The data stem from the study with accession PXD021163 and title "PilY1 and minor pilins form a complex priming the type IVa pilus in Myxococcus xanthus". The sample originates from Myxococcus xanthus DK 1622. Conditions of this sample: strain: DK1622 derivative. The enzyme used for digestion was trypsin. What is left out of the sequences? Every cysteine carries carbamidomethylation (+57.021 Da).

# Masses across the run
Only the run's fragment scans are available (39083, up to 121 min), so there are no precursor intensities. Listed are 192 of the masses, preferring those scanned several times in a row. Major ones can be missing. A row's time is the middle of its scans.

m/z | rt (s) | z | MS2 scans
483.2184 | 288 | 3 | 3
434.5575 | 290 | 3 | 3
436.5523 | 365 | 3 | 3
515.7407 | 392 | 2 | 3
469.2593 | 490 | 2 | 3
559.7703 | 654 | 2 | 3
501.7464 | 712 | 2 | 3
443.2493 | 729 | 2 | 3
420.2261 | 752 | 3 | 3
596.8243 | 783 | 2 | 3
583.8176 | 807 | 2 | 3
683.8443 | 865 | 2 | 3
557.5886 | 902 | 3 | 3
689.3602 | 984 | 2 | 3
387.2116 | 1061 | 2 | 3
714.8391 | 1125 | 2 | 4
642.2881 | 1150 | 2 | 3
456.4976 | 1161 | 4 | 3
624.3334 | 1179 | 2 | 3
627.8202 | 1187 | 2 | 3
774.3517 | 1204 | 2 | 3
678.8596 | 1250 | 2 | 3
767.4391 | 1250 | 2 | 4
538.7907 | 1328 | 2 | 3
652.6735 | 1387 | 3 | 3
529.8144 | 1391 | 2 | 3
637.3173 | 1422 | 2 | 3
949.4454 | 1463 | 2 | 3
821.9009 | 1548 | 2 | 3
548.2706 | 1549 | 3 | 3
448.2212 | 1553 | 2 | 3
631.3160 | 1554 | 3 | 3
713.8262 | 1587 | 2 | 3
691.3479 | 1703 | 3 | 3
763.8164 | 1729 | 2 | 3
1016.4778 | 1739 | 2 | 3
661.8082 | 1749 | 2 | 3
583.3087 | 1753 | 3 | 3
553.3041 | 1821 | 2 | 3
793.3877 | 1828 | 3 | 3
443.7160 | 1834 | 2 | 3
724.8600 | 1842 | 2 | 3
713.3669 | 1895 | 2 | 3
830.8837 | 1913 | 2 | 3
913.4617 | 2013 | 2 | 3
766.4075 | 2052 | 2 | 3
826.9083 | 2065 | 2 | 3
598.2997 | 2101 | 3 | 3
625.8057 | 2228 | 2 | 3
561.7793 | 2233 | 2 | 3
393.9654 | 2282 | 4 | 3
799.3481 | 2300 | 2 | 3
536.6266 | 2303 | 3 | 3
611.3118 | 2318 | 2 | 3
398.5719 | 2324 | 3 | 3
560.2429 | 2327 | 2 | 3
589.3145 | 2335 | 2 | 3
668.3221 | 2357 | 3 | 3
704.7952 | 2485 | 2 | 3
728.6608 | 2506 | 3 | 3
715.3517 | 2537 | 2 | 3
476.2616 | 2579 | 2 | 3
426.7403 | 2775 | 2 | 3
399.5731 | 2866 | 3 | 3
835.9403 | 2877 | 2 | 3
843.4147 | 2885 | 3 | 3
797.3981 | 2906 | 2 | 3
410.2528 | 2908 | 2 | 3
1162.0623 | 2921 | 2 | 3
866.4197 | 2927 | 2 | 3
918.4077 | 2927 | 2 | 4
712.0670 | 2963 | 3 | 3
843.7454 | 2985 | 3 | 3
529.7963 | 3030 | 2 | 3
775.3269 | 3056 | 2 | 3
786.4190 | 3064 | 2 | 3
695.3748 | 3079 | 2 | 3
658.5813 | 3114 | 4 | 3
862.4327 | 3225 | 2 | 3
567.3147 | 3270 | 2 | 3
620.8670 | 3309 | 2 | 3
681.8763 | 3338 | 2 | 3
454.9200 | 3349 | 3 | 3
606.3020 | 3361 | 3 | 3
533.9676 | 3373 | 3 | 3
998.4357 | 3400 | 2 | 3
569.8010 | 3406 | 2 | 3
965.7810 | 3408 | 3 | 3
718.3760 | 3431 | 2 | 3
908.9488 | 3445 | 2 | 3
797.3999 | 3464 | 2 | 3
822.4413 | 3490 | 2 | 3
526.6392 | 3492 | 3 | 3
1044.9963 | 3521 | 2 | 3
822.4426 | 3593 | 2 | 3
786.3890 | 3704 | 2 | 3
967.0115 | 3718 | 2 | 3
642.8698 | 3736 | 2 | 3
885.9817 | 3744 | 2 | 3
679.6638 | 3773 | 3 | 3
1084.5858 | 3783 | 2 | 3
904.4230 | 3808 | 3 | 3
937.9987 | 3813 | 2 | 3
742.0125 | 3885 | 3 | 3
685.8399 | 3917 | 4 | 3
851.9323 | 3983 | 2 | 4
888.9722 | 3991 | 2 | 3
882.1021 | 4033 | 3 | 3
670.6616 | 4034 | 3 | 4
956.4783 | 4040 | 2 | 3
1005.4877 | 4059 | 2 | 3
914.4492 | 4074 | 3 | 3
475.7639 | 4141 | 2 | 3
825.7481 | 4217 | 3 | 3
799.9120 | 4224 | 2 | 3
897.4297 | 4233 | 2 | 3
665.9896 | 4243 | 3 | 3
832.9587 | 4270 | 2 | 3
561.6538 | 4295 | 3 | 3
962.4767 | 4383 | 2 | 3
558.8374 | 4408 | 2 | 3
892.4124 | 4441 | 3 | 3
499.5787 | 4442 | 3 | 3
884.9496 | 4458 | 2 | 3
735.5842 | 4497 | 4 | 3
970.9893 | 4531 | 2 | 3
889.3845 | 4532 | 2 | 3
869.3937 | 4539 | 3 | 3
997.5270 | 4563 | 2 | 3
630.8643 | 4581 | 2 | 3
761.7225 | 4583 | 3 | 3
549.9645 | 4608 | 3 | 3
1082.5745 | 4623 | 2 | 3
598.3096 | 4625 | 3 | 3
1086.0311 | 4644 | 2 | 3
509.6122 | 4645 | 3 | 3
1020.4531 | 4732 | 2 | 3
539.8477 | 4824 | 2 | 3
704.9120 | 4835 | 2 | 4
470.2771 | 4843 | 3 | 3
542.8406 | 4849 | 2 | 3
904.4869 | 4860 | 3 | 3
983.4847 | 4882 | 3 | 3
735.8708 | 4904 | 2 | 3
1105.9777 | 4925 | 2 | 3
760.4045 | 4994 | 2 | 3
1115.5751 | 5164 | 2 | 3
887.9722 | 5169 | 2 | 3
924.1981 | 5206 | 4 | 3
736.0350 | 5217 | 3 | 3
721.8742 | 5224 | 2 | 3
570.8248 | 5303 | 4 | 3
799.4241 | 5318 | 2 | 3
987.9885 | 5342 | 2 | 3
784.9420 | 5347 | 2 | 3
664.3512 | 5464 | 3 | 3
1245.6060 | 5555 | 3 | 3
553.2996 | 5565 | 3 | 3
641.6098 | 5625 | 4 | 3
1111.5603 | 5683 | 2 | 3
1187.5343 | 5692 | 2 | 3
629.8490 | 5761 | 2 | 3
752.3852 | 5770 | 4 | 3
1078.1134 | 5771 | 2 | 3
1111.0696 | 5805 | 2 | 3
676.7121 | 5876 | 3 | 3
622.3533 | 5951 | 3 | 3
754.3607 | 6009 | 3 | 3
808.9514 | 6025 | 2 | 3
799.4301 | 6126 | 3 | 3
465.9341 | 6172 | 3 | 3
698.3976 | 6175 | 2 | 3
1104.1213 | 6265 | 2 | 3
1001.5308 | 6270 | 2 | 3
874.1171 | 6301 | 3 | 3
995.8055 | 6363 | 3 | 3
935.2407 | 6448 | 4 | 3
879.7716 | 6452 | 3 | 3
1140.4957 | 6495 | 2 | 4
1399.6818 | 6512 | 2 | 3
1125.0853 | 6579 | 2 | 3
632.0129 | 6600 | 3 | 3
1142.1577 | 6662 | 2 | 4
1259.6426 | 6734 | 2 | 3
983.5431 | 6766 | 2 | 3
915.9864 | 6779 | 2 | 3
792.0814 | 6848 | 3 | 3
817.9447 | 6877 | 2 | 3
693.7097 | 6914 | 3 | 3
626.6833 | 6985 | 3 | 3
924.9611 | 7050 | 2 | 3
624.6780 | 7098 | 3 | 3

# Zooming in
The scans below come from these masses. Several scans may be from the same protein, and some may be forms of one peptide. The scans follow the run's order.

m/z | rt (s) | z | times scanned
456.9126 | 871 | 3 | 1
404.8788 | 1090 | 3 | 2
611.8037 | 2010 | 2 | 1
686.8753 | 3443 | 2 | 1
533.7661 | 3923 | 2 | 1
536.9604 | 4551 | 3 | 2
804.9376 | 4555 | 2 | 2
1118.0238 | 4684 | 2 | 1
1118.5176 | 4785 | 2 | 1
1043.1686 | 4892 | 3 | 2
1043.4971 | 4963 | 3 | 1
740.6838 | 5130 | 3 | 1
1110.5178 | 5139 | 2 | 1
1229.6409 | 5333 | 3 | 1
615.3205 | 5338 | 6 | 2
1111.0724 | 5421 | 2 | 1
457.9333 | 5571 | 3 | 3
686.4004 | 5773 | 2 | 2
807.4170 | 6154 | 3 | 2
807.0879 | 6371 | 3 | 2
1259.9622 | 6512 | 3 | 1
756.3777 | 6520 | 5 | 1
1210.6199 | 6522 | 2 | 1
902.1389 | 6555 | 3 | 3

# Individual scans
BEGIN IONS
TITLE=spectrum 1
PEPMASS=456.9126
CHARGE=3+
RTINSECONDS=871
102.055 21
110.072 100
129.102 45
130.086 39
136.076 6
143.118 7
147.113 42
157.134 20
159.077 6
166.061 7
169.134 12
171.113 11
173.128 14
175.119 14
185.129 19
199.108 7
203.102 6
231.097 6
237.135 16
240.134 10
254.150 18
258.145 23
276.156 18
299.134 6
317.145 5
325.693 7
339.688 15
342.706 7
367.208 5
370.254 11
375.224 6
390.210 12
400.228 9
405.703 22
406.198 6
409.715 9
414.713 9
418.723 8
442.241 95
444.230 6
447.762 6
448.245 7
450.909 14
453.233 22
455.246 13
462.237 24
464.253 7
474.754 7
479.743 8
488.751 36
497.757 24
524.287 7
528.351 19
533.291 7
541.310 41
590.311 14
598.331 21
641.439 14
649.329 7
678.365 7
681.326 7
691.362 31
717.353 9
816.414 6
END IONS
Fragment assignments:
y1 +K	147.113
y2 +E	276.156
y3 +V	375.224
y5 +SA	533.291
y6 +G	590.311
y7 +T	691.362
y8++ +H	414.713
y9++ +V	464.253
b4	442.241
b5 +V	541.310
b6 +H	678.365
b6++	339.688
b7++ +T	390.210
b8++ +G	418.723
b9++ +S	462.237
b10++ +A	497.757
y1-H2O	129.102
y1-NH3	130.086
y2-H2O	258.145
y8-NH3++	406.198
y9-H2O++	455.246
b5-NH3	524.287
b8-H2O++	409.715
b9-H2O++	453.233
b10-H2O++	488.751
precursor-H2O+++	450.909
int(GI-CO)	143.118
int(TG)	159.077
int(GI)	171.113
int(VH)	237.135
int(TGSA)	317.145
imm E	102.055
imm H	110.072
Match: RGIDVHTGSAVEK (0.99)
From: Dihydrolipoyl dehydrogenase (lpdA, Q1D4M9)

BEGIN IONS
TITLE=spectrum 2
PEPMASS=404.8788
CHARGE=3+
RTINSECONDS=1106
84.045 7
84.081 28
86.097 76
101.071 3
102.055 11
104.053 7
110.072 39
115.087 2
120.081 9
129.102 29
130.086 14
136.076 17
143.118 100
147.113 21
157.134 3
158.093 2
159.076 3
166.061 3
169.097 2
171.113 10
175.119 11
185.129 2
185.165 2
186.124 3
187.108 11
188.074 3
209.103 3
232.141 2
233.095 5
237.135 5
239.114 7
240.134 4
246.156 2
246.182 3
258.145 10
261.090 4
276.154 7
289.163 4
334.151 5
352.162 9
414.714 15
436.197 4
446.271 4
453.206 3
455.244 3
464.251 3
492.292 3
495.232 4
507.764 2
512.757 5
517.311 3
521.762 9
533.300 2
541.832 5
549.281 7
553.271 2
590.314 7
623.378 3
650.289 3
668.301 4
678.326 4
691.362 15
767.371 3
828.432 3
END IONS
Relative to scan 1, this peptide measures about 156.10 Da lighter. The peaks in common include scan 1's y1, y2, y6, y7, y8++ and y9++.
Fragment assignments:
y1 +K	147.113
y2 +E	276.154
y6	590.314
y7 +T	691.362
y8++ +H	414.714
y9++ +V	464.251
y10++ +D	521.762
b2 +GI	171.113
b8	767.371
y1-H2O	129.102
y1-NH3	130.086
y9-H2O++	455.244
y10-H2O++	512.757
a2	143.118
a3	258.145
int(TG)	159.076
int(VH)	237.135
int(HT)	239.114
int(DVH)	352.162
int(DVHT)	453.206
imm E-H2O	84.045
imm K-NH3	84.081
imm L/I	86.097
imm E	102.055
imm H	110.072
Match: GIDVHTGSAVEK (0.99)
From: Dihydrolipoyl dehydrogenase (lpdA, Q1D4M9)

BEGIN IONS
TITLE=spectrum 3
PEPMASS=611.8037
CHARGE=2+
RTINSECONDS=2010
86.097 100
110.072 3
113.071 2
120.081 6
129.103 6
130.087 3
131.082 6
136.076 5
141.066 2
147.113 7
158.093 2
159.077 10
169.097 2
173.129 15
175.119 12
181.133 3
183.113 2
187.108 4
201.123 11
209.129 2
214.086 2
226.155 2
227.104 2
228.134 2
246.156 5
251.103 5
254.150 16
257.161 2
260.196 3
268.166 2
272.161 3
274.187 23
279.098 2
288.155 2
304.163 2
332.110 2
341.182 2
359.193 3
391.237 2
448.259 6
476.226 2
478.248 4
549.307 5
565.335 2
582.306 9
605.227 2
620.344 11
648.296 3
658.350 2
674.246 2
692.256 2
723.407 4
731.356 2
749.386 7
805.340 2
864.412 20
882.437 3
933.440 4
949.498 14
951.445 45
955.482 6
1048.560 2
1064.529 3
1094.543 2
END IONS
Fragment assignments:
y1 +K	147.113
y2 +I	260.196
y3 +M	391.237
y4 +G	448.259
y5 +T	549.307
y6 +A	620.344
y7 +E	749.386
y8 +N[+0.9840]	864.412
y9 +S	951.445
y9++	476.226
y10 +I	1064.529
b2 +AS	159.077
b3 +I	272.161
b4 +S	359.193
y1-H2O	129.103
y1-NH3	130.087
y9-H2O	933.440
b2-H2O	141.066
b3-H2O	254.150
b4-H2O	341.182
a2	131.082
int(SI-CO)	173.129
int(SI-H2O)	183.113
int(SI)	201.123
int(SIS)	288.155
int(SN[+0.9840]E)	332.110
imm L/I	86.097
Match: ASISN[+0.9840]EATGMIK (0.99)
From: Dihydrolipoyl dehydrogenase (lpdA, Q1D4M9)

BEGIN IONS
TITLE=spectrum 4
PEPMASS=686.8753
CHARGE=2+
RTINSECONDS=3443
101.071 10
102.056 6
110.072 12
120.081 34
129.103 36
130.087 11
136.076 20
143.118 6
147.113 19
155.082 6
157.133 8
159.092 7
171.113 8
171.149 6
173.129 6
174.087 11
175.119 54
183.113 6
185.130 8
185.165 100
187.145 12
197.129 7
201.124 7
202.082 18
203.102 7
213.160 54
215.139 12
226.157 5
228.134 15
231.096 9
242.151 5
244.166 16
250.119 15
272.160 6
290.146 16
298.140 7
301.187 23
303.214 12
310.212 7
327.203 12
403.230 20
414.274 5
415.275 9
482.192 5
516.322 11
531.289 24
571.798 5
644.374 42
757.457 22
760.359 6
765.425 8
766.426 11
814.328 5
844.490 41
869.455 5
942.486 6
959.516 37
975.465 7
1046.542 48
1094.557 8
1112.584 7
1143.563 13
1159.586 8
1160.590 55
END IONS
Fragment assignments:
y1 +R	175.119
y2 +D	290.146
y3 +I	403.230
y4 +Q	531.289
y5 +L	644.374
y6 +I	757.457
y7 +S	844.490
y8 +D	959.516
y9 +S	1046.542
y10 +N	1160.590
b2 +VL	213.160
b3 +N	327.203
y8-NH3	942.486
y10-NH3	1143.563
y10-H2O++	571.798
a2	185.165
int(SI-CO)	173.129
int(NS-CO)	174.087
int(SI-H2O)	183.113
int(SI)	201.124
int(NS)	202.082
int(LN)	228.134
int(LQ)	242.151
imm Q	101.071
Match: VLNSDSILQIDR (0.99)
From: Dihydrolipoyl dehydrogenase (lpdA, Q1D4M9)

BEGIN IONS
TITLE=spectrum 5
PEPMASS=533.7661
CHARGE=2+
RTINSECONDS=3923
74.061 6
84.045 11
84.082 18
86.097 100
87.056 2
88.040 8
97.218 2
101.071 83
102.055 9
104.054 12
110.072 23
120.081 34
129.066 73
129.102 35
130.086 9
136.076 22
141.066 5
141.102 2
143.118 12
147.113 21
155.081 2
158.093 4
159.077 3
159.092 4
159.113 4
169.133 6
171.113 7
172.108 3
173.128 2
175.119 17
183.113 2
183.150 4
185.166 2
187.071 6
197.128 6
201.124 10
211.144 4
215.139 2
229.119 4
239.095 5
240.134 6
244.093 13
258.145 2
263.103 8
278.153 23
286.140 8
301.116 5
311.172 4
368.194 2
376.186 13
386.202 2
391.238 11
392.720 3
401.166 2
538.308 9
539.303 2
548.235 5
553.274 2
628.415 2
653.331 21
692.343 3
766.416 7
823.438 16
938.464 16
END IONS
Fragment assignments:
y1 +K	147.113
y2 +M	278.153
y3 +L	391.238
y4 +F	538.308
y5 +D	653.331
y6 +I	766.416
y7 +G	823.438
y8 +N[+0.9840]	938.464
b2 +GA	129.066
b3 +N[+0.9840]	244.093
b4 +G	301.116
y1-H2O	129.102
y1-NH3	130.086
a2	101.071
int(GI-CO)	143.118
int(AN[+0.9840]-CO)	159.077
int(GI)	171.113
int(AN[+0.9840])	187.071
int(ID-CO)	201.124
int(ID)	229.119
int(DF)	263.103
int(N[+0.9840]GI)	286.140
int(IDF)	376.186
int(N[+0.9840]GID)	401.166
imm K-NH3	84.082
imm L/I	86.097
imm D	88.040
imm M	104.054
imm F	120.081
Match: GAN[+0.9840]GIDFLMK (0.99)
From: Dihydrolipoyl dehydrogenase (lpdA, Q1D4M9)

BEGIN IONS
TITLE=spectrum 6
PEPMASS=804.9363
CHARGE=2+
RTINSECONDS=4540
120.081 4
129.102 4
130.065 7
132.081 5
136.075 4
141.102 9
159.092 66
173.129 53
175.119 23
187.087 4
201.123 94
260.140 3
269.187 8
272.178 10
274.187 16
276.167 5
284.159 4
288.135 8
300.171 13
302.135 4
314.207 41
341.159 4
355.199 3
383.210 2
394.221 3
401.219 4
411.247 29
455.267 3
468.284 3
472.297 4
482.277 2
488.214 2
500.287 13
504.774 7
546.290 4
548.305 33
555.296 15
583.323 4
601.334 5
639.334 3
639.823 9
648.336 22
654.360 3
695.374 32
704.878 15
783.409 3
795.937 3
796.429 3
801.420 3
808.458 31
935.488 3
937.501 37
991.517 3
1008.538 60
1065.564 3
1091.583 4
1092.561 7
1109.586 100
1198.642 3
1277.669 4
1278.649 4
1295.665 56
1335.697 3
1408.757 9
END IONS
Fragment assignments:
y1 +R	175.119
y2 +V	274.187
y3 +H	411.247
y4 +H	548.305
y5 +F	695.374
y6 +L	808.458
y7 +E	937.501
y8 +A	1008.538
y8++	504.774
y9 +T	1109.586
y9++	555.296
y10 +W	1295.665
y10++	648.336
y11 +L	1408.757
y11++	704.878
b2 +SL	201.123
b3 +L	314.207
b4 +W	500.287
b5 +T	601.334
b7 +AE	801.420
b11	1335.697
y3-NH3	394.221
y8-NH3	991.517
y9-H2O	1091.583
y9-NH3	1092.561
y9-H2O++	546.290
y10-NH3	1278.649
y10-H2O++	639.334
y10-NH3++	639.823
b4-H2O	482.277
b5-H2O	583.323
b6-H2O	654.360
b7-H2O	783.409
a2	173.129
precursor-H2O++	795.937
precursor-NH3++	796.429
int(WT-CO)	260.140
int(LW-CO)	272.178
int(WT)	288.135
int(LW)	300.171
int(TAE)	302.135
int(LWT-H2O)	383.210
int(LWT)	401.219
int(WTAE)	488.214
imm F	120.081
imm W	159.092
Match: SLLWTAELFHHVR (0.99)
From: Dihydrolipoyl dehydrogenase (lpdA, Q1D4M9)

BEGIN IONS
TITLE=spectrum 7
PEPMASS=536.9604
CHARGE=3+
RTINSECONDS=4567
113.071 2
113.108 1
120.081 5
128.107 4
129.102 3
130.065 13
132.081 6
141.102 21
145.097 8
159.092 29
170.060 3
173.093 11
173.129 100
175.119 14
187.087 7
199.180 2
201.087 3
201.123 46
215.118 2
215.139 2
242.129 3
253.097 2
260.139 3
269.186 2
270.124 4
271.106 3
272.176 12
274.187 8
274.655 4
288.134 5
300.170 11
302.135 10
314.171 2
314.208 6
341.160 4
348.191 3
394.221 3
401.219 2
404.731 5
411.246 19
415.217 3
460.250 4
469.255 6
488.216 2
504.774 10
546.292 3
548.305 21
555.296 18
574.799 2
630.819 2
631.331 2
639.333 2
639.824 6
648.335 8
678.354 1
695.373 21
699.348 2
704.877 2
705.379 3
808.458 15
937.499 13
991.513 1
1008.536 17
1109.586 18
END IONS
Same neutral mass as scan 6, in a different charge state and at about the same time. The peaks in common include that scan's y6, y7, y8, y8++, y9, y9++, y10++ and y11++.
Fragment assignments:
y1 +R	175.119
y2 +V	274.187
y3 +H	411.246
y4 +H	548.305
y4++	274.655
y5 +F	695.373
y5++	348.191
y6 +L	808.458
y6++	404.731
y7 +E	937.499
y7++	469.255
y8 +A	1008.536
y8++	504.774
y9 +T	1109.586
y9++	555.296
y10++ +W	648.335
y11++ +L	704.877
b2 +SL	201.123
b3 +L	314.208
y3-NH3	394.221
y7-H2O++	460.250
y8-NH3	991.513
y9-H2O++	546.292
y10-H2O++	639.333
y10-NH3++	639.824
a2	173.129
int(TA-CO)	145.097
int(TA)	173.093
int(AE)	201.087
int(WT-CO)	260.139
int(WT-H2O)	270.124
int(LW-CO)	272.176
int(WT)	288.134
int(LW)	300.170
int(TAE)	302.135
int(AEL)	314.171
int(LWT)	401.219
int(TAEL)	415.217
int(WTAE)	488.216
imm F	120.081
imm W	159.092
y11++ 13C	705.379
Match: SLLWTAELFHHVR (0.99)
From: Dihydrolipoyl dehydrogenase (lpdA, Q1D4M9)

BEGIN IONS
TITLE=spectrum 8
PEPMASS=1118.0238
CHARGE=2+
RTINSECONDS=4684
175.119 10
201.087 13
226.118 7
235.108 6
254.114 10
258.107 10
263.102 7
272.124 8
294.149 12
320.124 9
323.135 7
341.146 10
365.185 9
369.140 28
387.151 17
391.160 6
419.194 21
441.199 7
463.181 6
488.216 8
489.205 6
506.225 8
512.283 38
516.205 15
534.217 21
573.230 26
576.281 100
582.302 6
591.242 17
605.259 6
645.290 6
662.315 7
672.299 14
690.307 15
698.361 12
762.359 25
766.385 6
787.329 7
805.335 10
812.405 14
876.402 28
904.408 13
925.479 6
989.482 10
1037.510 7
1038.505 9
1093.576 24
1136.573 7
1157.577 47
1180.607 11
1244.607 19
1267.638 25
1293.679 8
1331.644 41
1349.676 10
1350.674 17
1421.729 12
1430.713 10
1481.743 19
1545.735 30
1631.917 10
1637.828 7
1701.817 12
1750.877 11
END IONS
Fragment assignments:
y2 +M[+15.9949]K	294.149
y3 +A	365.185
y5 +PN	576.281
y6 +W	762.359
y7 +N	876.402
y8 +I	989.482
y10 +PA	1157.577
y11 +S	1244.607
y12 +S	1331.644
y13 +V	1430.713
y14 +D	1545.735
y16 +GV	1701.817
b2 +EA	201.087
b3 +A	272.124
b4 +D	387.151
b5 +F	534.217
b6 +G	591.242
b7 +V	690.307
b8 +D	805.335
b9 +V	904.408
y5-CH4SO	512.283
y6-CH4SO	698.361
y7-CH4SO	812.405
y10-CH4SO	1093.576
y11-CH4SO	1180.607
y12-CH4SO	1267.638
y14-CH4SO	1481.743
y16-CH4SO	1637.828
b3-H2O	254.114
b4-H2O	369.140
b5-H2O	516.205
b6-H2O	573.230
b7-H2O	672.299
b8-H2O	787.329
a5	506.225
a7	662.315
int(DF-CO)	235.108
int(AAD)	258.107
int(DF)	263.102
int(DFG)	320.124
int(ADFG)	391.160
int(DFGV)	419.194
int(PAINW)	582.302
Match: EAADFGVDVSSPAINWPNAM[+15.9949]K (0.99)
From: Dihydrolipoyl dehydrogenase (lpdA, Q1D4M9)

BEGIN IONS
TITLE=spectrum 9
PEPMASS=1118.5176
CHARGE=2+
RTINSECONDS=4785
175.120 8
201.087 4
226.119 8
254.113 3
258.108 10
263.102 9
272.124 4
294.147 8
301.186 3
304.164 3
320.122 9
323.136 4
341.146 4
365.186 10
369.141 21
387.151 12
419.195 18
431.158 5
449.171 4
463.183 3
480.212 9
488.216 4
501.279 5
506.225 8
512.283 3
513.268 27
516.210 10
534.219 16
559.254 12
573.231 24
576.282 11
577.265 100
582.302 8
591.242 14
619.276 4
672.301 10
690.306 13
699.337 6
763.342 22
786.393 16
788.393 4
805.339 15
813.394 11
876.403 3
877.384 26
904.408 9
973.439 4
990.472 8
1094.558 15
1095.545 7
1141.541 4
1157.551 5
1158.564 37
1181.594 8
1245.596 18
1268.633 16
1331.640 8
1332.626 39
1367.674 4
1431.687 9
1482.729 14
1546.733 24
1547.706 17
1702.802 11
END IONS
Relative to scan 8, this peptide measures about 0.99 Da heavier. Recurring here: that scan's b4, b5, b6, b7, b8, b9, y2 and y3. Moved by the same mass: that scan's y5 to 577.265, y6 to 763.342, y7 to 877.384, y8 to 990.472, y10 to 1158.564.
Fragment assignments:
y2 +M[+15.9949]K	294.147
y3 +A	365.186
y4 +N[+0.9840]	480.212
y5 +P	577.265
y6 +W	763.342
y7 +N	877.384
y8 +I	990.472
y10 +PA	1158.564
y11 +S	1245.596
y12 +S	1332.626
y13 +V	1431.687
y14 +D	1546.733
y16 +GV	1702.802
b2 +EA	201.087
b3 +A	272.124
b4 +D	387.151
b5 +F	534.219
b6 +G	591.242
b7 +V	690.306
b8 +D	805.339
b9 +V	904.408
y3-CH4SO	301.186
y4-NH3	463.183
y5-CH4SO	513.268
y7-CH4SO	813.394
y10-CH4SO	1094.558
y10-NH3	1141.541
y11-CH4SO	1181.594
y12-CH4SO	1268.633
y14-CH4SO	1482.729
b3-H2O	254.113
b4-H2O	369.141
b5-H2O	516.210
b6-H2O	573.231
b7-H2O	672.301
b10-H2O	973.439
a5	506.225
int(AAD)	258.108
int(DF)	263.102
int(FGV)	304.164
int(DFG)	320.122
int(DFGV)	419.195
int(PN[+0.9840]AM[+15.9949])	431.158
int(PAINW)	582.302
Match: EAADFGVDVSSPAINWPN[+0.9840]AM[+15.9949]K (0.99)
From: Dihydrolipoyl dehydrogenase (lpdA, Q1D4M9)

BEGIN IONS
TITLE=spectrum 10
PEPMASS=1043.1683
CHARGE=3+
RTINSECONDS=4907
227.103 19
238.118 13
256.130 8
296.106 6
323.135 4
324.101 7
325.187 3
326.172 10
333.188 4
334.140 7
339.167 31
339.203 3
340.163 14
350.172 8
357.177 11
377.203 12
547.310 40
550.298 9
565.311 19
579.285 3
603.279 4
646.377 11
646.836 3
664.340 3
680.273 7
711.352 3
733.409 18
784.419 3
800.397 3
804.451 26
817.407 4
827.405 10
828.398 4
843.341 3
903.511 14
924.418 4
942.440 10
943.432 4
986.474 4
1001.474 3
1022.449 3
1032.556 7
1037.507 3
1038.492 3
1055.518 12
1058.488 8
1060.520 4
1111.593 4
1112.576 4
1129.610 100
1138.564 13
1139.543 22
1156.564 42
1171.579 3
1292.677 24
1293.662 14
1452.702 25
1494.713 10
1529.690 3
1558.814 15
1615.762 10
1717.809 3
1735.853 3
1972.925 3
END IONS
Fragment assignments:
y3 +TEK	377.203
y5 +GL	547.310
y6 +V	646.377
y7 +S	733.409
y8 +A	804.451
y9 +V	903.511
y10 +E	1032.556
y11 +P	1129.610
y11++	565.311
y12 +Y	1292.677
y12++	646.836
y13 +C	1452.702
y14 +Y	1615.762
y18++	986.474
b3 +NPQ	340.163
b5 +PI	550.298
b6 +N	664.340
b7 +Y	827.405
b8 +D	942.440
b9 +L	1055.518
b10 +T	1156.564
y11-H2O	1111.593
y11-NH3	1112.576
b3-NH3	323.135
b8-H2O	924.418
b9-NH3	1038.492
b10-H2O	1138.564
b10-NH3	1139.543
b14-H2O	1494.713
precursor-NH3+++	1037.507
int(PE)	227.103
int(PSA-H2O)	238.118
int(PSA)	256.130
int(YC-CO)	296.106
int(YC)	324.101
int(PIN)	325.187
int(PEV)	326.172
int(QPI)	339.203
int(TPSA)	357.177
int(PINYD)	603.279
int(PSATYC)	680.273
Match: NPQPINYDLTPSATYCYPEVASVGLTEK (0.99)
From: Dihydrolipoyl dehydrogenase (lpdA, Q1D4M9)

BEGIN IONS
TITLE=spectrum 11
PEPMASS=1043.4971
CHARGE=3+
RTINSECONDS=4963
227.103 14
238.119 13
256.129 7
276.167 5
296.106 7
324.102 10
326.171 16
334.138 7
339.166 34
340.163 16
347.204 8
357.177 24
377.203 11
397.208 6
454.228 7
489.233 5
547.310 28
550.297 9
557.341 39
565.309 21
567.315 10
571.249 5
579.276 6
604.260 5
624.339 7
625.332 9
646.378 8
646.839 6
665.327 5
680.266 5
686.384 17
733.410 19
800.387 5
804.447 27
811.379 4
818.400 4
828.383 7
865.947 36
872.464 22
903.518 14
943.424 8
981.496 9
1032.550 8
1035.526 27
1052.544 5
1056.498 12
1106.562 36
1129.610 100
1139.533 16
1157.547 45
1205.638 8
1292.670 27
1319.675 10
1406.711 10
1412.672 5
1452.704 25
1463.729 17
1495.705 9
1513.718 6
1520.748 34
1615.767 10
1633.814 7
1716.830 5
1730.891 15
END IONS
Against scan 10, this peptide measures about 0.99 Da heavier. Shared peaks include scan 10's y9, y10, y11, y11++, y12, y12++, y13 and y14. Moved by the same mass: that scan's b6 to 665.327, b7 to 828.383, b8 to 943.424, b9 to 1056.498, b10 to 1157.547.
Fragment assignments:
y3 +TEK	377.203
y5 +GL	547.310
y6 +V	646.378
y7 +S	733.410
y8 +A	804.447
y9 +V	903.518
y10 +E	1032.550
y11 +P	1129.610
y11++	565.309
y12 +Y	1292.670
y12++	646.839
y13 +C	1452.704
y14 +Y	1615.767
y15 +T	1716.830
b3 +NPQ	340.163
b5 +PI	550.297
b6 +N[+0.9840]	665.327
b7 +Y	828.383
b8 +D	943.424
b9 +L	1056.498
b10 +T	1157.547
b13 +PSA	1412.672
b14 +T	1513.718
b10-H2O	1139.533
b14-H2O	1495.705
int(PE)	227.103
int(PSA-H2O)	238.119
int(PSA)	256.129
int(YC-CO)	296.106
int(YC)	324.102
int(PIN[+0.9840])	326.171
int(TPSA)	357.177
int(PEVA)	397.208
int(QPIN[+0.9840])	454.228
int(PIN[+0.9840]Y)	489.233
int(PIN[+0.9840]YD)	604.260
Match: NPQPIN[+0.9840]YDLTPSATYCYPEVASVGLTEK (0.95)
From: Dihydrolipoyl dehydrogenase (lpdA, Q1D4M9)

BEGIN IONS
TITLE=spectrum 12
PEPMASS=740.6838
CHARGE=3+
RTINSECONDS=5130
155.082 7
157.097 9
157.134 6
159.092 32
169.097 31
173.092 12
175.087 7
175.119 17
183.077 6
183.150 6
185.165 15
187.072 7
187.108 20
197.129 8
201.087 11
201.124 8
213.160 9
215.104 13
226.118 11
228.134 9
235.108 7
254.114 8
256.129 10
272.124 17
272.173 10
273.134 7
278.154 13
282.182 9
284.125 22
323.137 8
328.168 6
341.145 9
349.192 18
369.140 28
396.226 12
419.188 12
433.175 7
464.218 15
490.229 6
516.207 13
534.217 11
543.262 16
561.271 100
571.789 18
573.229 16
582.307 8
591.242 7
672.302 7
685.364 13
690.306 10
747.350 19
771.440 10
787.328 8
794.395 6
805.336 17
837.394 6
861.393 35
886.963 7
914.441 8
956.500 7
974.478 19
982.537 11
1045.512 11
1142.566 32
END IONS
Against scan 9, the neutral mass is about 15.99 Da lighter. The peaks in common include that scan's b2, b3, b5, b6, b7 and b8. Moved by the same mass: scan 9's y2 to 278.154, y3 to 349.192, y4 to 464.218, y5 to 561.271, y6 to 747.350.
Fragment assignments:
y2 +MK	278.154
y3 +A	349.192
y4 +N[+0.9840]	464.218
y5 +P	561.271
y6 +W	747.350
y7 +N	861.393
y8 +I	974.478
y9 +A	1045.512
y10 +P	1142.566
y10++	571.789
b2 +EA	201.087
b3 +A	272.124
b5 +DF	534.217
b6 +G	591.242
b7 +V	690.306
b8 +D	805.336
b2-H2O	183.077
b3-H2O	254.114
b4-H2O	369.140
b5-H2O	516.207
b6-H2O	573.229
b7-H2O	672.302
b8-H2O	787.328
a2	173.092
int(GV)	157.097
int(PA)	169.097
int(AD)	187.072
int(VS)	187.108
int(VD)	215.104
int(IN)	228.134
int(SPA)	256.129
int(PAI)	282.182
int(PN[+0.9840]A)	284.125
int(PAIN)	396.226
int(PAINW)	582.307
imm W	159.092
Match: EAADFGVDVSSPAINWPN[+0.9840]AMK (0.99)
From: Dihydrolipoyl dehydrogenase (lpdA, Q1D4M9)

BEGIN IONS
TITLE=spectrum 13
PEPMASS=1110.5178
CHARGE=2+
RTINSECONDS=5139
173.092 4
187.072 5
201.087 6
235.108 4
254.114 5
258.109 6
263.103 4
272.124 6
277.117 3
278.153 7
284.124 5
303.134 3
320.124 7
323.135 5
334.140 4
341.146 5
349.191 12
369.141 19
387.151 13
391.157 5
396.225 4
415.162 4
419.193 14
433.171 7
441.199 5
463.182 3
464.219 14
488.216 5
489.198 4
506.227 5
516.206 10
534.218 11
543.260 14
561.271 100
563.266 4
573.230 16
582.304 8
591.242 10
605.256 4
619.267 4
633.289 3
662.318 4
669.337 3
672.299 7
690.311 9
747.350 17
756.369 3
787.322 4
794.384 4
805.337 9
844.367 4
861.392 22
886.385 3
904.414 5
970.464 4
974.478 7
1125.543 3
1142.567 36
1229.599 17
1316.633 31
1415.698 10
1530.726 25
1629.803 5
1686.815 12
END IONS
The same neutral mass as scan 12, at another charge and at about the same time. The peaks in common include scan 12's y2, y3, y4, y5, y6, y7, y8 and y10.
Fragment assignments:
y2 +MK	278.153
y3 +A	349.191
y4 +N[+0.9840]	464.219
y5 +P	561.271
y6 +W	747.350
y7 +N	861.392
y8 +I	974.478
y10 +PA	1142.567
y11 +S	1229.599
y12 +S	1316.633
y13 +V	1415.698
y14 +D	1530.726
y15 +V	1629.803
y16 +G	1686.815
b2 +EA	201.087
b3 +A	272.124
b4 +D	387.151
b5 +F	534.218
b6 +G	591.242
b7 +V	690.311
b8 +D	805.337
b9 +V	904.414
y7-NH3	844.367
y10-NH3	1125.543
b3-H2O	254.114
b4-H2O	369.141
b5-H2O	516.206
b6-H2O	573.230
b7-H2O	672.299
b8-H2O	787.322
a2	173.092
a5	506.227
a7	662.318
int(AD)	187.072
int(DF-CO)	235.108
int(AAD)	258.109
int(DF)	263.103
int(PN[+0.9840]A)	284.124
int(DFG)	320.124
int(ADF)	334.140
int(PAIN)	396.225
int(PN[+0.9840]AM)	415.162
int(DFGV)	419.193
int(PAINW)	582.304
Match: EAADFGVDVSSPAINWPN[+0.9840]AMK (0.99)
From: Dihydrolipoyl dehydrogenase (lpdA, Q1D4M9)

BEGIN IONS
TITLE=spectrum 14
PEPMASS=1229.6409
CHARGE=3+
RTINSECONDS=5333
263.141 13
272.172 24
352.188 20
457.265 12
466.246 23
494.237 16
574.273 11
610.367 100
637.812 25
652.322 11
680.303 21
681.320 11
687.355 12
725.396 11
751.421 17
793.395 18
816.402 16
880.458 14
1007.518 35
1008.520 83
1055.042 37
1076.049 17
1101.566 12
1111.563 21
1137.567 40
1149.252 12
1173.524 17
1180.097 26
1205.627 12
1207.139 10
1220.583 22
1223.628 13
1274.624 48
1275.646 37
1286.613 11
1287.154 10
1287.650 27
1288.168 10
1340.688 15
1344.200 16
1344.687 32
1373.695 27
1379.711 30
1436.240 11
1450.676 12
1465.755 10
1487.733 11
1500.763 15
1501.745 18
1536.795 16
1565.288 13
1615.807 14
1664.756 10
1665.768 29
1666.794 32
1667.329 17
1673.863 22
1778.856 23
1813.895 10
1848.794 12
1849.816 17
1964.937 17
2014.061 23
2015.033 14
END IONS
Fragment assignments:
y2 +PR	272.172
y4 +GH	466.246
y7 +ATL	751.421
y8 +E	880.458
y10 +GA	1008.520
y11 +E	1137.567
y12 +H	1274.624
y12++	637.812
y13 +V	1373.695
y15 +EI	1615.807
y19	2014.061
y19++	1007.518
y20++ +H	1076.049
y21++ +A	1111.563
y22++ +H	1180.097
y24++ +TI	1287.154
y25++ +N	1344.200
y26++ +A	1379.711
y27++ +L	1436.240
y28++ +E	1500.763
y29++ +E	1565.288
b4	457.265
b6 +TE	687.355
b7 +E	816.402
b13	1465.755
b14 +A	1536.795
b15 +H	1673.863
b22++	1207.139
b23++ +H	1275.646
y33-NH3++	1778.856
precursor-H2O+++	1223.628
y24++ 13C	1287.650
Match: LEITTEELANTIHAHPTLSEIVHEGAEATLGHPR (0.90)
From: Dihydrolipoyl dehydrogenase (lpdA, Q1D4M9)

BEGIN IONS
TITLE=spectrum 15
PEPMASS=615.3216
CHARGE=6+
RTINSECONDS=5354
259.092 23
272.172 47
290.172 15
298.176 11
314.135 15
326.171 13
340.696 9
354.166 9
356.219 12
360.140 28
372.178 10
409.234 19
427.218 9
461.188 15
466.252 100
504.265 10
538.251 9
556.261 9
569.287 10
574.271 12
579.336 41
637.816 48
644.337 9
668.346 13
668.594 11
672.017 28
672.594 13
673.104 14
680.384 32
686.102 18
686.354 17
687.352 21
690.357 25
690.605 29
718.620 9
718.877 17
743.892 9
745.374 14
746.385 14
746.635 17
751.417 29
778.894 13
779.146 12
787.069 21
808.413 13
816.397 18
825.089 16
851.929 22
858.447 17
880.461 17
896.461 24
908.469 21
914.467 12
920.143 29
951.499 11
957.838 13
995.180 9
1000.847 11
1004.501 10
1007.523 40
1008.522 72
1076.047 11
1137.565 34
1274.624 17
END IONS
The same neutral mass as scan 14, in a different charge state and at about the same time. The peaks in common include scan 14's y7, y8, y10, y11, y12, y12++, y19++ and y20++.
Fragment assignments:
y2 +PR	272.172
y3 +H	409.234
y4 +G	466.252
y5 +L	579.336
y5++	290.172
y6 +T	680.384
y6++	340.696
y7 +A	751.417
y8 +E	880.461
y9 +A	951.499
y10 +G	1008.522
y11 +E	1137.565
y11++	569.287
y12 +H	1274.624
y12++	637.816
y14++ +IV	743.892
y15++ +E	808.413
y16++ +S	851.929
y17++ +L	908.469
y19++ +PT	1007.523
y19+++	672.017
y20++ +H	1076.047
y22+++ +HA	787.069
y24+++ +TI	858.447
y25+++ +N	896.461
y26+++ +A	920.143
y27+++ +L	957.838
y28+++ +E	1000.847
b3 +LEI	356.219
b6 +TTE	687.352
b7 +E	816.397
int(EE)	259.092
int(EEL-H2O)	354.166
int(TEE)	360.140
int(EEL)	372.178
int(TTEE)	461.188
Match: LEITTEELANTIHAHPTLSEIVHEGAEATLGHPR (0.99)
From: Dihydrolipoyl dehydrogenase (lpdA, Q1D4M9)

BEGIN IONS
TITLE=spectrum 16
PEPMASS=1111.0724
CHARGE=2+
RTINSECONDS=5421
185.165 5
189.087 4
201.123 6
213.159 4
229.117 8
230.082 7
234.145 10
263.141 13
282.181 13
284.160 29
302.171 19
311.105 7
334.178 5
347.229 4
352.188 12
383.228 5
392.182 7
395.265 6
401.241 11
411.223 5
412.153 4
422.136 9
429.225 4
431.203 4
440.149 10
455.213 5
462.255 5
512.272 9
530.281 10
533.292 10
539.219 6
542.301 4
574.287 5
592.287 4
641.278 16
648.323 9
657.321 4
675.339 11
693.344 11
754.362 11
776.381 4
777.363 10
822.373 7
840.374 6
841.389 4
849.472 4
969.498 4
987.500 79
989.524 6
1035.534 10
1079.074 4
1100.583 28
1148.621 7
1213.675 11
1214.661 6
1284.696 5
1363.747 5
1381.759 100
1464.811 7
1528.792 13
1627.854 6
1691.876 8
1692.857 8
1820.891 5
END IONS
Fragment assignments:
y2 +SK	234.145
y3 +I	347.229
y4 +D	462.255
y5 +A	533.292
y6 +D	648.323
y7 +E	777.363
y9 +PI	987.500
y10 +L	1100.583
y11 +L	1213.675
y12 +A	1284.696
y13 +P	1381.759
y14 +M[+15.9949]	1528.792
y16 +EY	1820.891
b2 +TS	189.087
b3 +I	302.171
b4 +V	401.241
b5 +E	530.281
b6 +Y	693.344
b7 +M[+15.9949]	840.374
y13-H2O	1363.747
y15-CH4SO	1627.854
b3-H2O	284.160
b4-H2O	383.228
b5-H2O	512.272
b6-H2O	675.339
b7-CH4SO	776.381
b7-H2O	822.373
precursor-CH4SO++	1079.074
int(IV-CO)	185.165
int(SI)	201.123
int(IV)	213.159
int(VE)	229.117
int(PAL)	282.181
int(YM[+15.9949])	311.105
int(VEY)	392.182
int(PALL)	395.265
int(EYM[+15.9949]-H2O)	422.136
int(EYM[+15.9949])	440.149
int(PIED)	455.213
int(VEYM[+15.9949])	539.219
int(PIEDAD)	641.278
Match: TSIVEYM[+15.9949]PALLPIEDADISK (0.99)
From: Dihydrolipoyl dehydrogenase (lpdA, Q1D4M9)

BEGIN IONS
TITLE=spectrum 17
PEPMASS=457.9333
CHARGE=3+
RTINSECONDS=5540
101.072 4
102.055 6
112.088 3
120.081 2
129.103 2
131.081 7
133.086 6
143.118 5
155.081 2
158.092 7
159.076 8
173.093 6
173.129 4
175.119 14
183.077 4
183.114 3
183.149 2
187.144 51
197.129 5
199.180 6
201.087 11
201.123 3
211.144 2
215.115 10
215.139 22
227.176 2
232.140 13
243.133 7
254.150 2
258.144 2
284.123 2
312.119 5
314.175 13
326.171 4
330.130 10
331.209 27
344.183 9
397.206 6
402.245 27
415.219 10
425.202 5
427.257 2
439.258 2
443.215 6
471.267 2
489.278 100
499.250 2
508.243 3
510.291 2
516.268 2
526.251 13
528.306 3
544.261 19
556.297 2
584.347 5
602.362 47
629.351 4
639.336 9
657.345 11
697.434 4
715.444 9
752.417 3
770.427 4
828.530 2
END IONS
Fragment assignments:
y1 +R	175.119
y2 +G	232.140
y3 +V	331.209
y4 +A	402.245
y5 +S	489.278
y6 +L	602.362
y7 +L	715.444
y8 +I	828.530
b2 +TL	215.139
b3 +E	344.183
b4 +A	415.219
b5 +E	544.261
b6 +I	657.345
b7 +L	770.427
y1-NH3	158.092
y2-NH3	215.115
y5-H2O	471.267
y6-H2O	584.347
y7-H2O	697.434
b2-H2O	197.129
b3-H2O	326.171
b4-H2O	397.206
b5-H2O	526.251
b6-H2O	639.336
b7-H2O	752.417
a2	187.144
a5	516.268
a6	629.351
int(SA-CO)	131.081
int(SA)	159.076
int(EA-CO)	173.093
int(LS-CO)	173.129
int(EA-H2O)	183.077
int(LS-H2O)	183.114
int(IL-CO)	199.180
int(EA)	201.087
int(LS)	201.123
int(IL)	227.176
int(LE)	243.133
int(SAV)	258.144
int(EAE-H2O)	312.119
int(EAE)	330.130
int(AEIL)	427.257
int(LEAE)	443.215
imm E	102.055
imm R-NH3	112.088
Match: TLEAEILLSAVGR (0.99)
From: Dihydrolipoyl dehydrogenase (lpdA, Q1D4M9)

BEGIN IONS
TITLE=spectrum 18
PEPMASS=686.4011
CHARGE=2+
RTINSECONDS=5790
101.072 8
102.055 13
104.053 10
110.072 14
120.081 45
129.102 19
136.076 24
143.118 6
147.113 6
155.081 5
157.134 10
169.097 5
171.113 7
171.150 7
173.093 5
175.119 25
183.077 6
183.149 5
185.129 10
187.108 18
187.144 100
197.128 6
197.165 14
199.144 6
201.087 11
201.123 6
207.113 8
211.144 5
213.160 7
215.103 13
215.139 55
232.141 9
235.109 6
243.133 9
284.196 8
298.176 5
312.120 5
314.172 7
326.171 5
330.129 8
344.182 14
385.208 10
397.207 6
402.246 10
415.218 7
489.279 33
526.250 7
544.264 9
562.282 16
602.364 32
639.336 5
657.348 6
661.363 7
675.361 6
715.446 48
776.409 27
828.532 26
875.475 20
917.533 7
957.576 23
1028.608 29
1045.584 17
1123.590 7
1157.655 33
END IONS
Same neutral mass as scan 17, at another charge, but 4 min later. The peaks in common include that scan's b6, y1, y2, y4, y5, y6, y7 and y8.
Fragment assignments:
y1 +R	175.119
y2 +G	232.141
y4 +AV	402.246
y5 +S	489.279
y6 +L	602.364
y7 +L	715.446
y8 +I	828.532
y9 +E	957.576
y10 +A	1028.608
y11 +E	1157.655
b2 +TL	215.139
b3 +E	344.182
b4 +A	415.218
b5 +E	544.264
b6 +I	657.348
b2-H2O	197.128
b3-H2O	326.171
b4-H2O	397.207
b5-H2O	526.250
b6-H2O	639.336
a2	187.144
int(AV-CO)	143.118
int(AV)	171.113
int(EA-CO)	173.093
int(EA-H2O)	183.077
int(EA)	201.087
int(LS)	201.123
int(LE)	243.133
int(EAE-H2O)	312.120
int(LEA)	314.172
int(EAE)	330.129
imm E	102.055
Match: TLEAEILLSAVGR (0.90)
From: Dihydrolipoyl dehydrogenase (lpdA, Q1D4M9)

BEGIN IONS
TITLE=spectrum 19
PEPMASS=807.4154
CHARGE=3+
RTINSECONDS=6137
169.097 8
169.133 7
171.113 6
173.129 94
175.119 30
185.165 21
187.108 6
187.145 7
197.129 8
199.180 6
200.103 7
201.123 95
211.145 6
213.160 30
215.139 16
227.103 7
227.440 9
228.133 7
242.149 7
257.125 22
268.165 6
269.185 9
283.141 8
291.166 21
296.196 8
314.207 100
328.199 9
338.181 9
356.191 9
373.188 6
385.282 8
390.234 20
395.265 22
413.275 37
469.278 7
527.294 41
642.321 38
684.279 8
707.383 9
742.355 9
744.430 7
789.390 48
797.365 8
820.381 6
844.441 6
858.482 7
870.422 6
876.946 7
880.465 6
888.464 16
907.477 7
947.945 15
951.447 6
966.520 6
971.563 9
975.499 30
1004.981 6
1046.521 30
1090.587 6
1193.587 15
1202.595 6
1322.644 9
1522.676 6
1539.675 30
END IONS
Fragment assignments:
y3 +GSK	291.166
y4 +V	390.234
y5 +H	527.294
y6 +N[+0.9840]	642.321
y7 +F	789.390
y8 +V	888.464
y9 +S	975.499
y10 +A	1046.521
y11 +F	1193.587
y12 +E	1322.644
y14 +GC	1539.675
y19++	947.945
b2 +SI	201.123
b3 +I	314.207
b4 +V	413.275
y4-NH3++	187.108
y14-NH3	1522.676
b3-H2O	296.196
b4-H2O	395.265
a2	173.129
a4	385.282
int(LG)	171.113
int(IV-CO)	185.165
int(AGA)	200.103
int(IV)	213.160
int(GAV)	228.133
int(LGA)	242.149
int(GAGA)	257.125
Match: SIIVLGAGAVGCEFASVFN[+0.9840]HVGSK (0.99)
From: Dihydrolipoyl dehydrogenase (lpdA, Q1D4M9)

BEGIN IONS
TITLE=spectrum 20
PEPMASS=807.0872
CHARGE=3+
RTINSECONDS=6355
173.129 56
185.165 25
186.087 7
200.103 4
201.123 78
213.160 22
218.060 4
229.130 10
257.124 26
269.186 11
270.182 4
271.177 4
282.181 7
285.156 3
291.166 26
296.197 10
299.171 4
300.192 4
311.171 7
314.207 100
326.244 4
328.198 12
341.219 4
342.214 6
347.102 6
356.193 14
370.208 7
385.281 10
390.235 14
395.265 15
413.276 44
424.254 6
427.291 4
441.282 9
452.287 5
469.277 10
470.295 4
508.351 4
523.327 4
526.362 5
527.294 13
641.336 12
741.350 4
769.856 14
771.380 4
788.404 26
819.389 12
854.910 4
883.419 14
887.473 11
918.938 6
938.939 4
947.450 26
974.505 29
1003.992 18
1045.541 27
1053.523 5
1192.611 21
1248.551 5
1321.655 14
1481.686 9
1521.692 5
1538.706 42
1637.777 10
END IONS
Against scan 19, this peptide measures about 0.98 Da lighter. The peaks in common include that scan's b2, b3, b4, y3, y4 and y5. Shifted by that mass: that scan's y6 to 641.336, y7 to 788.404, y8 to 887.473, y9 to 974.505, y10 to 1045.541.
Fragment assignments:
y3 +GSK	291.166
y4 +V	390.235
y5 +H	527.294
y6 +N	641.336
y7 +F	788.404
y8 +V	887.473
y9 +S	974.505
y10 +A	1045.541
y11 +F	1192.611
y12 +E	1321.655
y13 +C	1481.686
y13++	741.350
y14 +G	1538.706
y14++	769.856
y15 +V	1637.777
y15++	819.389
y16++ +A	854.910
y17++ +G	883.419
y18++ +A	918.938
y19++ +G	947.450
y20++ +L	1003.992
y21++ +V	1053.523
b2 +SI	201.123
b3 +I	314.207
b4 +V	413.276
b5 +L	526.362
y7-NH3	771.380
y14-NH3	1521.692
y19-NH3++	938.939
b3-H2O	296.197
b4-H2O	395.265
b5-H2O	508.351
a2	173.129
a4	385.281
int(IV-CO)	185.165
int(GAG)	186.087
int(AGA)	200.103
int(IV)	213.160
int(GC)	218.060
int(GAGA)	257.124
int(VLG)	270.182
int(GAVG)	285.156
int(LGAG)	299.171
int(IIV)	326.244
int(VLGA)	341.219
int(GCE)	347.102
Match: SIIVLGAGAVGCEFASVFNHVGSK (0.99)
From: Dihydrolipoyl dehydrogenase (lpdA, Q1D4M9)

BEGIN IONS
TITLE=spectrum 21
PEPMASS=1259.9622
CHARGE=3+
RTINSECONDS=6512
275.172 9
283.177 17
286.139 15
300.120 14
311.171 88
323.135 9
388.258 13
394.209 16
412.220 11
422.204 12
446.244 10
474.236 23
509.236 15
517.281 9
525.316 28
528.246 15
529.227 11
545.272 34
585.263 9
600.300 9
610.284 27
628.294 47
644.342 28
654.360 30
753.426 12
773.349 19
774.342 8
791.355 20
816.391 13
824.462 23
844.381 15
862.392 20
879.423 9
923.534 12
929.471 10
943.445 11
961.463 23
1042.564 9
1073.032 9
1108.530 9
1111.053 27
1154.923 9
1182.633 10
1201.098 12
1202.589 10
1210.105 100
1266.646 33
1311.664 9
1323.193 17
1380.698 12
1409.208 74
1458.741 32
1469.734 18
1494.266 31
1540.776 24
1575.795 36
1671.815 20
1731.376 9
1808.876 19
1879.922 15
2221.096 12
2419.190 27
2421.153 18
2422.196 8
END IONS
Fragment assignments:
y3 +AGK	275.172
y4 +I	388.258
y5 +H	525.316
y6 +E	654.360
y7 +V	753.426
y8 +A	824.462
y9 +V	923.534
y11 +CV	1182.633
y12 +E	1311.664
y14 +SA	1469.734
y15 +A	1540.776
y16 +M	1671.815
y17 +H	1808.876
y18 +A	1879.922
y21 +PML	2221.096
y21++	1111.053
y23 +PT	2419.190
y23++	1210.105
y24++ +I	1266.646
y25++ +I	1323.193
y26++ +D	1380.698
y27++ +G	1409.208
y28++ +V	1458.741
y29++ +A	1494.266
y30++ +Y	1575.795
b5	529.227
b6 +V	628.294
b7 +Y	791.355
b8 +A	862.392
b9 +V	961.463
y23-H2O++	1201.098
b3-H2O	300.120
b6-H2O	610.284
b7-H2O	773.349
b7-NH3	774.342
b8-H2O	844.381
b9-H2O	943.445
a6	600.300
int(GDI)	286.139
int(PNV)	311.171
int(PNVY)	474.236
int(PNVYA)	545.272
int(PNVYAV)	644.342
Match: TSEPNVYAVGDIIPTPMLAHMASAECVVAVEHIAGK (0.99)
From: Dihydrolipoyl dehydrogenase (lpdA, Q1D4M9)

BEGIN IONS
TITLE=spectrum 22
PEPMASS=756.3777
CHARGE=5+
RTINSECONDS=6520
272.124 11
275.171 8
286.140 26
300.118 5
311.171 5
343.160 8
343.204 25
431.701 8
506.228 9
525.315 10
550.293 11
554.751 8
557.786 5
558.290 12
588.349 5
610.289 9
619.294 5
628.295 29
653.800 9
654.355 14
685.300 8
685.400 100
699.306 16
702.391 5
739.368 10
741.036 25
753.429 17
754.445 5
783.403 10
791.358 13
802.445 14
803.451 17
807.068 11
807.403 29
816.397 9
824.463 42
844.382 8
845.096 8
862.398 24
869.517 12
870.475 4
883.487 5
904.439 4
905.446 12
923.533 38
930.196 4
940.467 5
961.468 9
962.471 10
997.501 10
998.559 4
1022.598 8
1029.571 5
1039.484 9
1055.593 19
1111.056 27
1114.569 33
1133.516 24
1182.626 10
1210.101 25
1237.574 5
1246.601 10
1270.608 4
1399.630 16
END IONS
Same neutral mass as scan 21, in a different charge state and at about the same time. The peaks in common include that scan's y5, y6, y7, y8, y9, y11, y21++ and y23++.
Fragment assignments:
y3 +AGK	275.171
y5 +HI	525.315
y6 +E	654.355
y7 +V	753.429
y8 +A	824.463
y9 +V	923.533
y10 +V	1022.598
y11 +C	1182.626
y18++	940.467
y21++ +PML	1111.056
y21+++	741.036
y23++ +PT	1210.101
y23+++	807.068
b6	628.295
b7 +Y	791.358
b8 +A	862.398
b9 +V	961.468
b11 +GD	1133.516
b12 +I	1246.601
b3-H2O	300.118
b6-H2O	610.289
b8-H2O	844.382
int(VGD)	272.124
int(GDI)	286.140
int(PNV)	311.171
int(AVGD)	343.160
y23+++ 13C	807.403
b9 13C	962.471
Match: TSEPNVYAVGDIIPTPMLAHMASAECVVAVEHIAGK (0.90)
From: Dihydrolipoyl dehydrogenase (lpdA, Q1D4M9)

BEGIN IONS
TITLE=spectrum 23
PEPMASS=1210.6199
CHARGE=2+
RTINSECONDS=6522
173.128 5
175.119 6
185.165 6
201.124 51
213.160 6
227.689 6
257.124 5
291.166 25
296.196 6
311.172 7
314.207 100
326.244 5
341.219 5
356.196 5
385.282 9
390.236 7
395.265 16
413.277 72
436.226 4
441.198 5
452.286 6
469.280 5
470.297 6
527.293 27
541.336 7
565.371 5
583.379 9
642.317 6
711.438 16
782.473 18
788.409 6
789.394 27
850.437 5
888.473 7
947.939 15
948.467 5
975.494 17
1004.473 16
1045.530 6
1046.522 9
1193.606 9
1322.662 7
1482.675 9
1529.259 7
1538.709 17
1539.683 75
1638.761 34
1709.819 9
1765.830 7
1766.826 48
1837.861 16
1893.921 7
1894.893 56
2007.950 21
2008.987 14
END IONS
Same neutral mass as scan 19, in a different charge state, but 6 min later. Recurring here: scan 19's y7, y8, y9, y10, y11, y12, y14 and y19++.
Fragment assignments:
y3 +GSK	291.166
y4 +V	390.236
y5 +H	527.293
y6 +N[+0.9840]	642.317
y7 +F	789.394
y8 +V	888.473
y9 +S	975.494
y10 +A	1046.522
y11 +F	1193.606
y12 +E	1322.662
y13 +C	1482.675
y14 +G	1539.683
y15 +V	1638.761
y16 +A	1709.819
y17 +G	1766.826
y18 +A	1837.861
y19 +G	1894.893
y19++	947.939
y20 +L	2007.950
y20++	1004.473
b2 +SI	201.124
b3 +I	314.207
b4 +V	413.277
b6 +LG	583.379
b8 +AG	711.438
b9 +A	782.473
b19	1893.921
b3-H2O	296.196
b4-H2O	395.265
b6-H2O	565.371
a2	173.128
a4	385.282
int(IV-CO)	185.165
int(IV)	213.160
int(GAGA)	257.124
int(IIV)	326.244
int(VLGA)	341.219
Match: SIIVLGAGAVGCEFASVFN[+0.9840]HVGSK (0.99)
From: Dihydrolipoyl dehydrogenase (lpdA, Q1D4M9)

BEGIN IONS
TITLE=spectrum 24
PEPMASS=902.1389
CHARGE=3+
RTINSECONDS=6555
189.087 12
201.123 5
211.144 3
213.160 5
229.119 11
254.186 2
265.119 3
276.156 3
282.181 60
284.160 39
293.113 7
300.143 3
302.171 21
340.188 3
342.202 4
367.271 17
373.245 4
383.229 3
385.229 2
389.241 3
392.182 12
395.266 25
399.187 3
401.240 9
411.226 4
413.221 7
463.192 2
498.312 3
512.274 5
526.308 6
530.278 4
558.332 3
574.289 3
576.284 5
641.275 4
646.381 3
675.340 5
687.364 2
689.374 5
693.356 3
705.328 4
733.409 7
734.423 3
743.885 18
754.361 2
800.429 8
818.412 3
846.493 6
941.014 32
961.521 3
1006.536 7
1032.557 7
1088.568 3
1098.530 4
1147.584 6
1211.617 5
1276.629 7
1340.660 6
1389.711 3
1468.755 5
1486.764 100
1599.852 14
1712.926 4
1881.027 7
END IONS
Relative to scan 16, the neutral mass is about 483.26 Da heavier. The peaks in common include that scan's b2, b3, b4 and b5.
Fragment assignments:
y2 +EK	276.156
y3 +L	389.241
y5 +KE	646.381
y6 +S	733.409
y7 +I	846.493
y8 +D	961.521
y9 +A	1032.557
y10 +D	1147.584
y11 +E	1276.629
y12 +I	1389.711
y13 +P	1486.764
y13++	743.885
y14 +L	1599.852
y14++	800.429
y15 +L	1712.926
y17 +PA	1881.027
y17++	941.014
y18++ +M	1006.536
b2 +TS	189.087
b3 +I	302.171
b4 +V	401.240
b5 +E	530.278
y13-H2O	1468.755
b3-H2O	284.160
b4-H2O	383.229
b5-H2O	512.274
b6-H2O	675.340
a4	373.245
int(SI)	201.123
int(LP)	211.144
int(IV)	213.160
int(VE)	229.119
int(EY-CO)	265.119
int(PAL)	282.181
int(EY)	293.113
int(PIE)	340.188
int(IVE)	342.202
int(VEY)	392.182
int(PALL)	395.266
int(MPAL)	413.221
int(PIEDAD)	641.275
Match: TSIVEYMPALLPIEDADISKELEK (0.99)
From: Dihydrolipoyl dehydrogenase (lpdA, Q1D4M9)

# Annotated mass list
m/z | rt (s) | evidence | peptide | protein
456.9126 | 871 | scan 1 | RGIDVHTGSAVEK | lpdA
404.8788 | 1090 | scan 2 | GIDVHTGSAVEK | lpdA
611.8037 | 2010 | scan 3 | ASISN[+0.9840]EATGMIK | lpdA
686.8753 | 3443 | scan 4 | VLNSDSILQIDR | lpdA
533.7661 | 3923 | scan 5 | GAN[+0.9840]GIDFLMK | lpdA
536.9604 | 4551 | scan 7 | SLLWTAELFHHVR | lpdA
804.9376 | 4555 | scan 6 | SLLWTAELFHHVR | lpdA
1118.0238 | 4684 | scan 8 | EAADFGVDVSSPAINWPNAM[+15.9949]K | lpdA
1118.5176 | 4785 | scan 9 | EAADFGVDVSSPAINWPN[+0.9840]AM[+15.9949]K | lpdA
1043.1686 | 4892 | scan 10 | NPQPINYDLTPSATYCYPEVASVGLTEK | lpdA
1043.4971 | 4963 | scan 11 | NPQPIN[+0.9840]YDLTPSATYCYPEVASVGLTEK | lpdA
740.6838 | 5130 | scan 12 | EAADFGVDVSSPAINWPN[+0.9840]AMK | lpdA
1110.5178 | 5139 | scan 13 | EAADFGVDVSSPAINWPN[+0.9840]AMK | lpdA
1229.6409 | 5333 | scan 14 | LEITTEELANTIHAHPTLSEIVHEGAEATLGHPR | lpdA
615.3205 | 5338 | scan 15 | LEITTEELANTIHAHPTLSEIVHEGAEATLGHPR | lpdA
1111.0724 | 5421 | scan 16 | TSIVEYM[+15.9949]PALLPIEDADISK | lpdA
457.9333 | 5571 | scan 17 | TLEAEILLSAVGR | lpdA
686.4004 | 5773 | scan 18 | TLEAEILLSAVGR | lpdA
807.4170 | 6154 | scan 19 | SIIVLGAGAVGCEFASVFN[+0.9840]HVGSK | lpdA
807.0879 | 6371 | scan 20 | SIIVLGAGAVGCEFASVFNHVGSK | lpdA
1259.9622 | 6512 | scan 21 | TSEPNVYAVGDIIPTPMLAHMASAECVVAVEHIAGK | lpdA
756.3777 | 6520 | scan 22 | TSEPNVYAVGDIIPTPMLAHMASAECVVAVEHIAGK | lpdA
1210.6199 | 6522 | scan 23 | SIIVLGAGAVGCEFASVFN[+0.9840]HVGSK | lpdA
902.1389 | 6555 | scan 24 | TSIVEYMPALLPIEDADISKELEK | lpdA

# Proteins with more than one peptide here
- Scans 1, 2, 3, 4, 5, 6, 7, 8, 9, 10, 11, 12, 13, 14, 15, 16, 17, 18, 19, 20, 21, 22, 23 and 24: 14 peptides of Dihydrolipoyl dehydrogenase (lpdA, Q1D4M9). These scans cover residues 53-86, 95-104, 161-172, 176-223, 228-240, 260-272, 301-364, 386-397 and 430-463 of its 465 residues.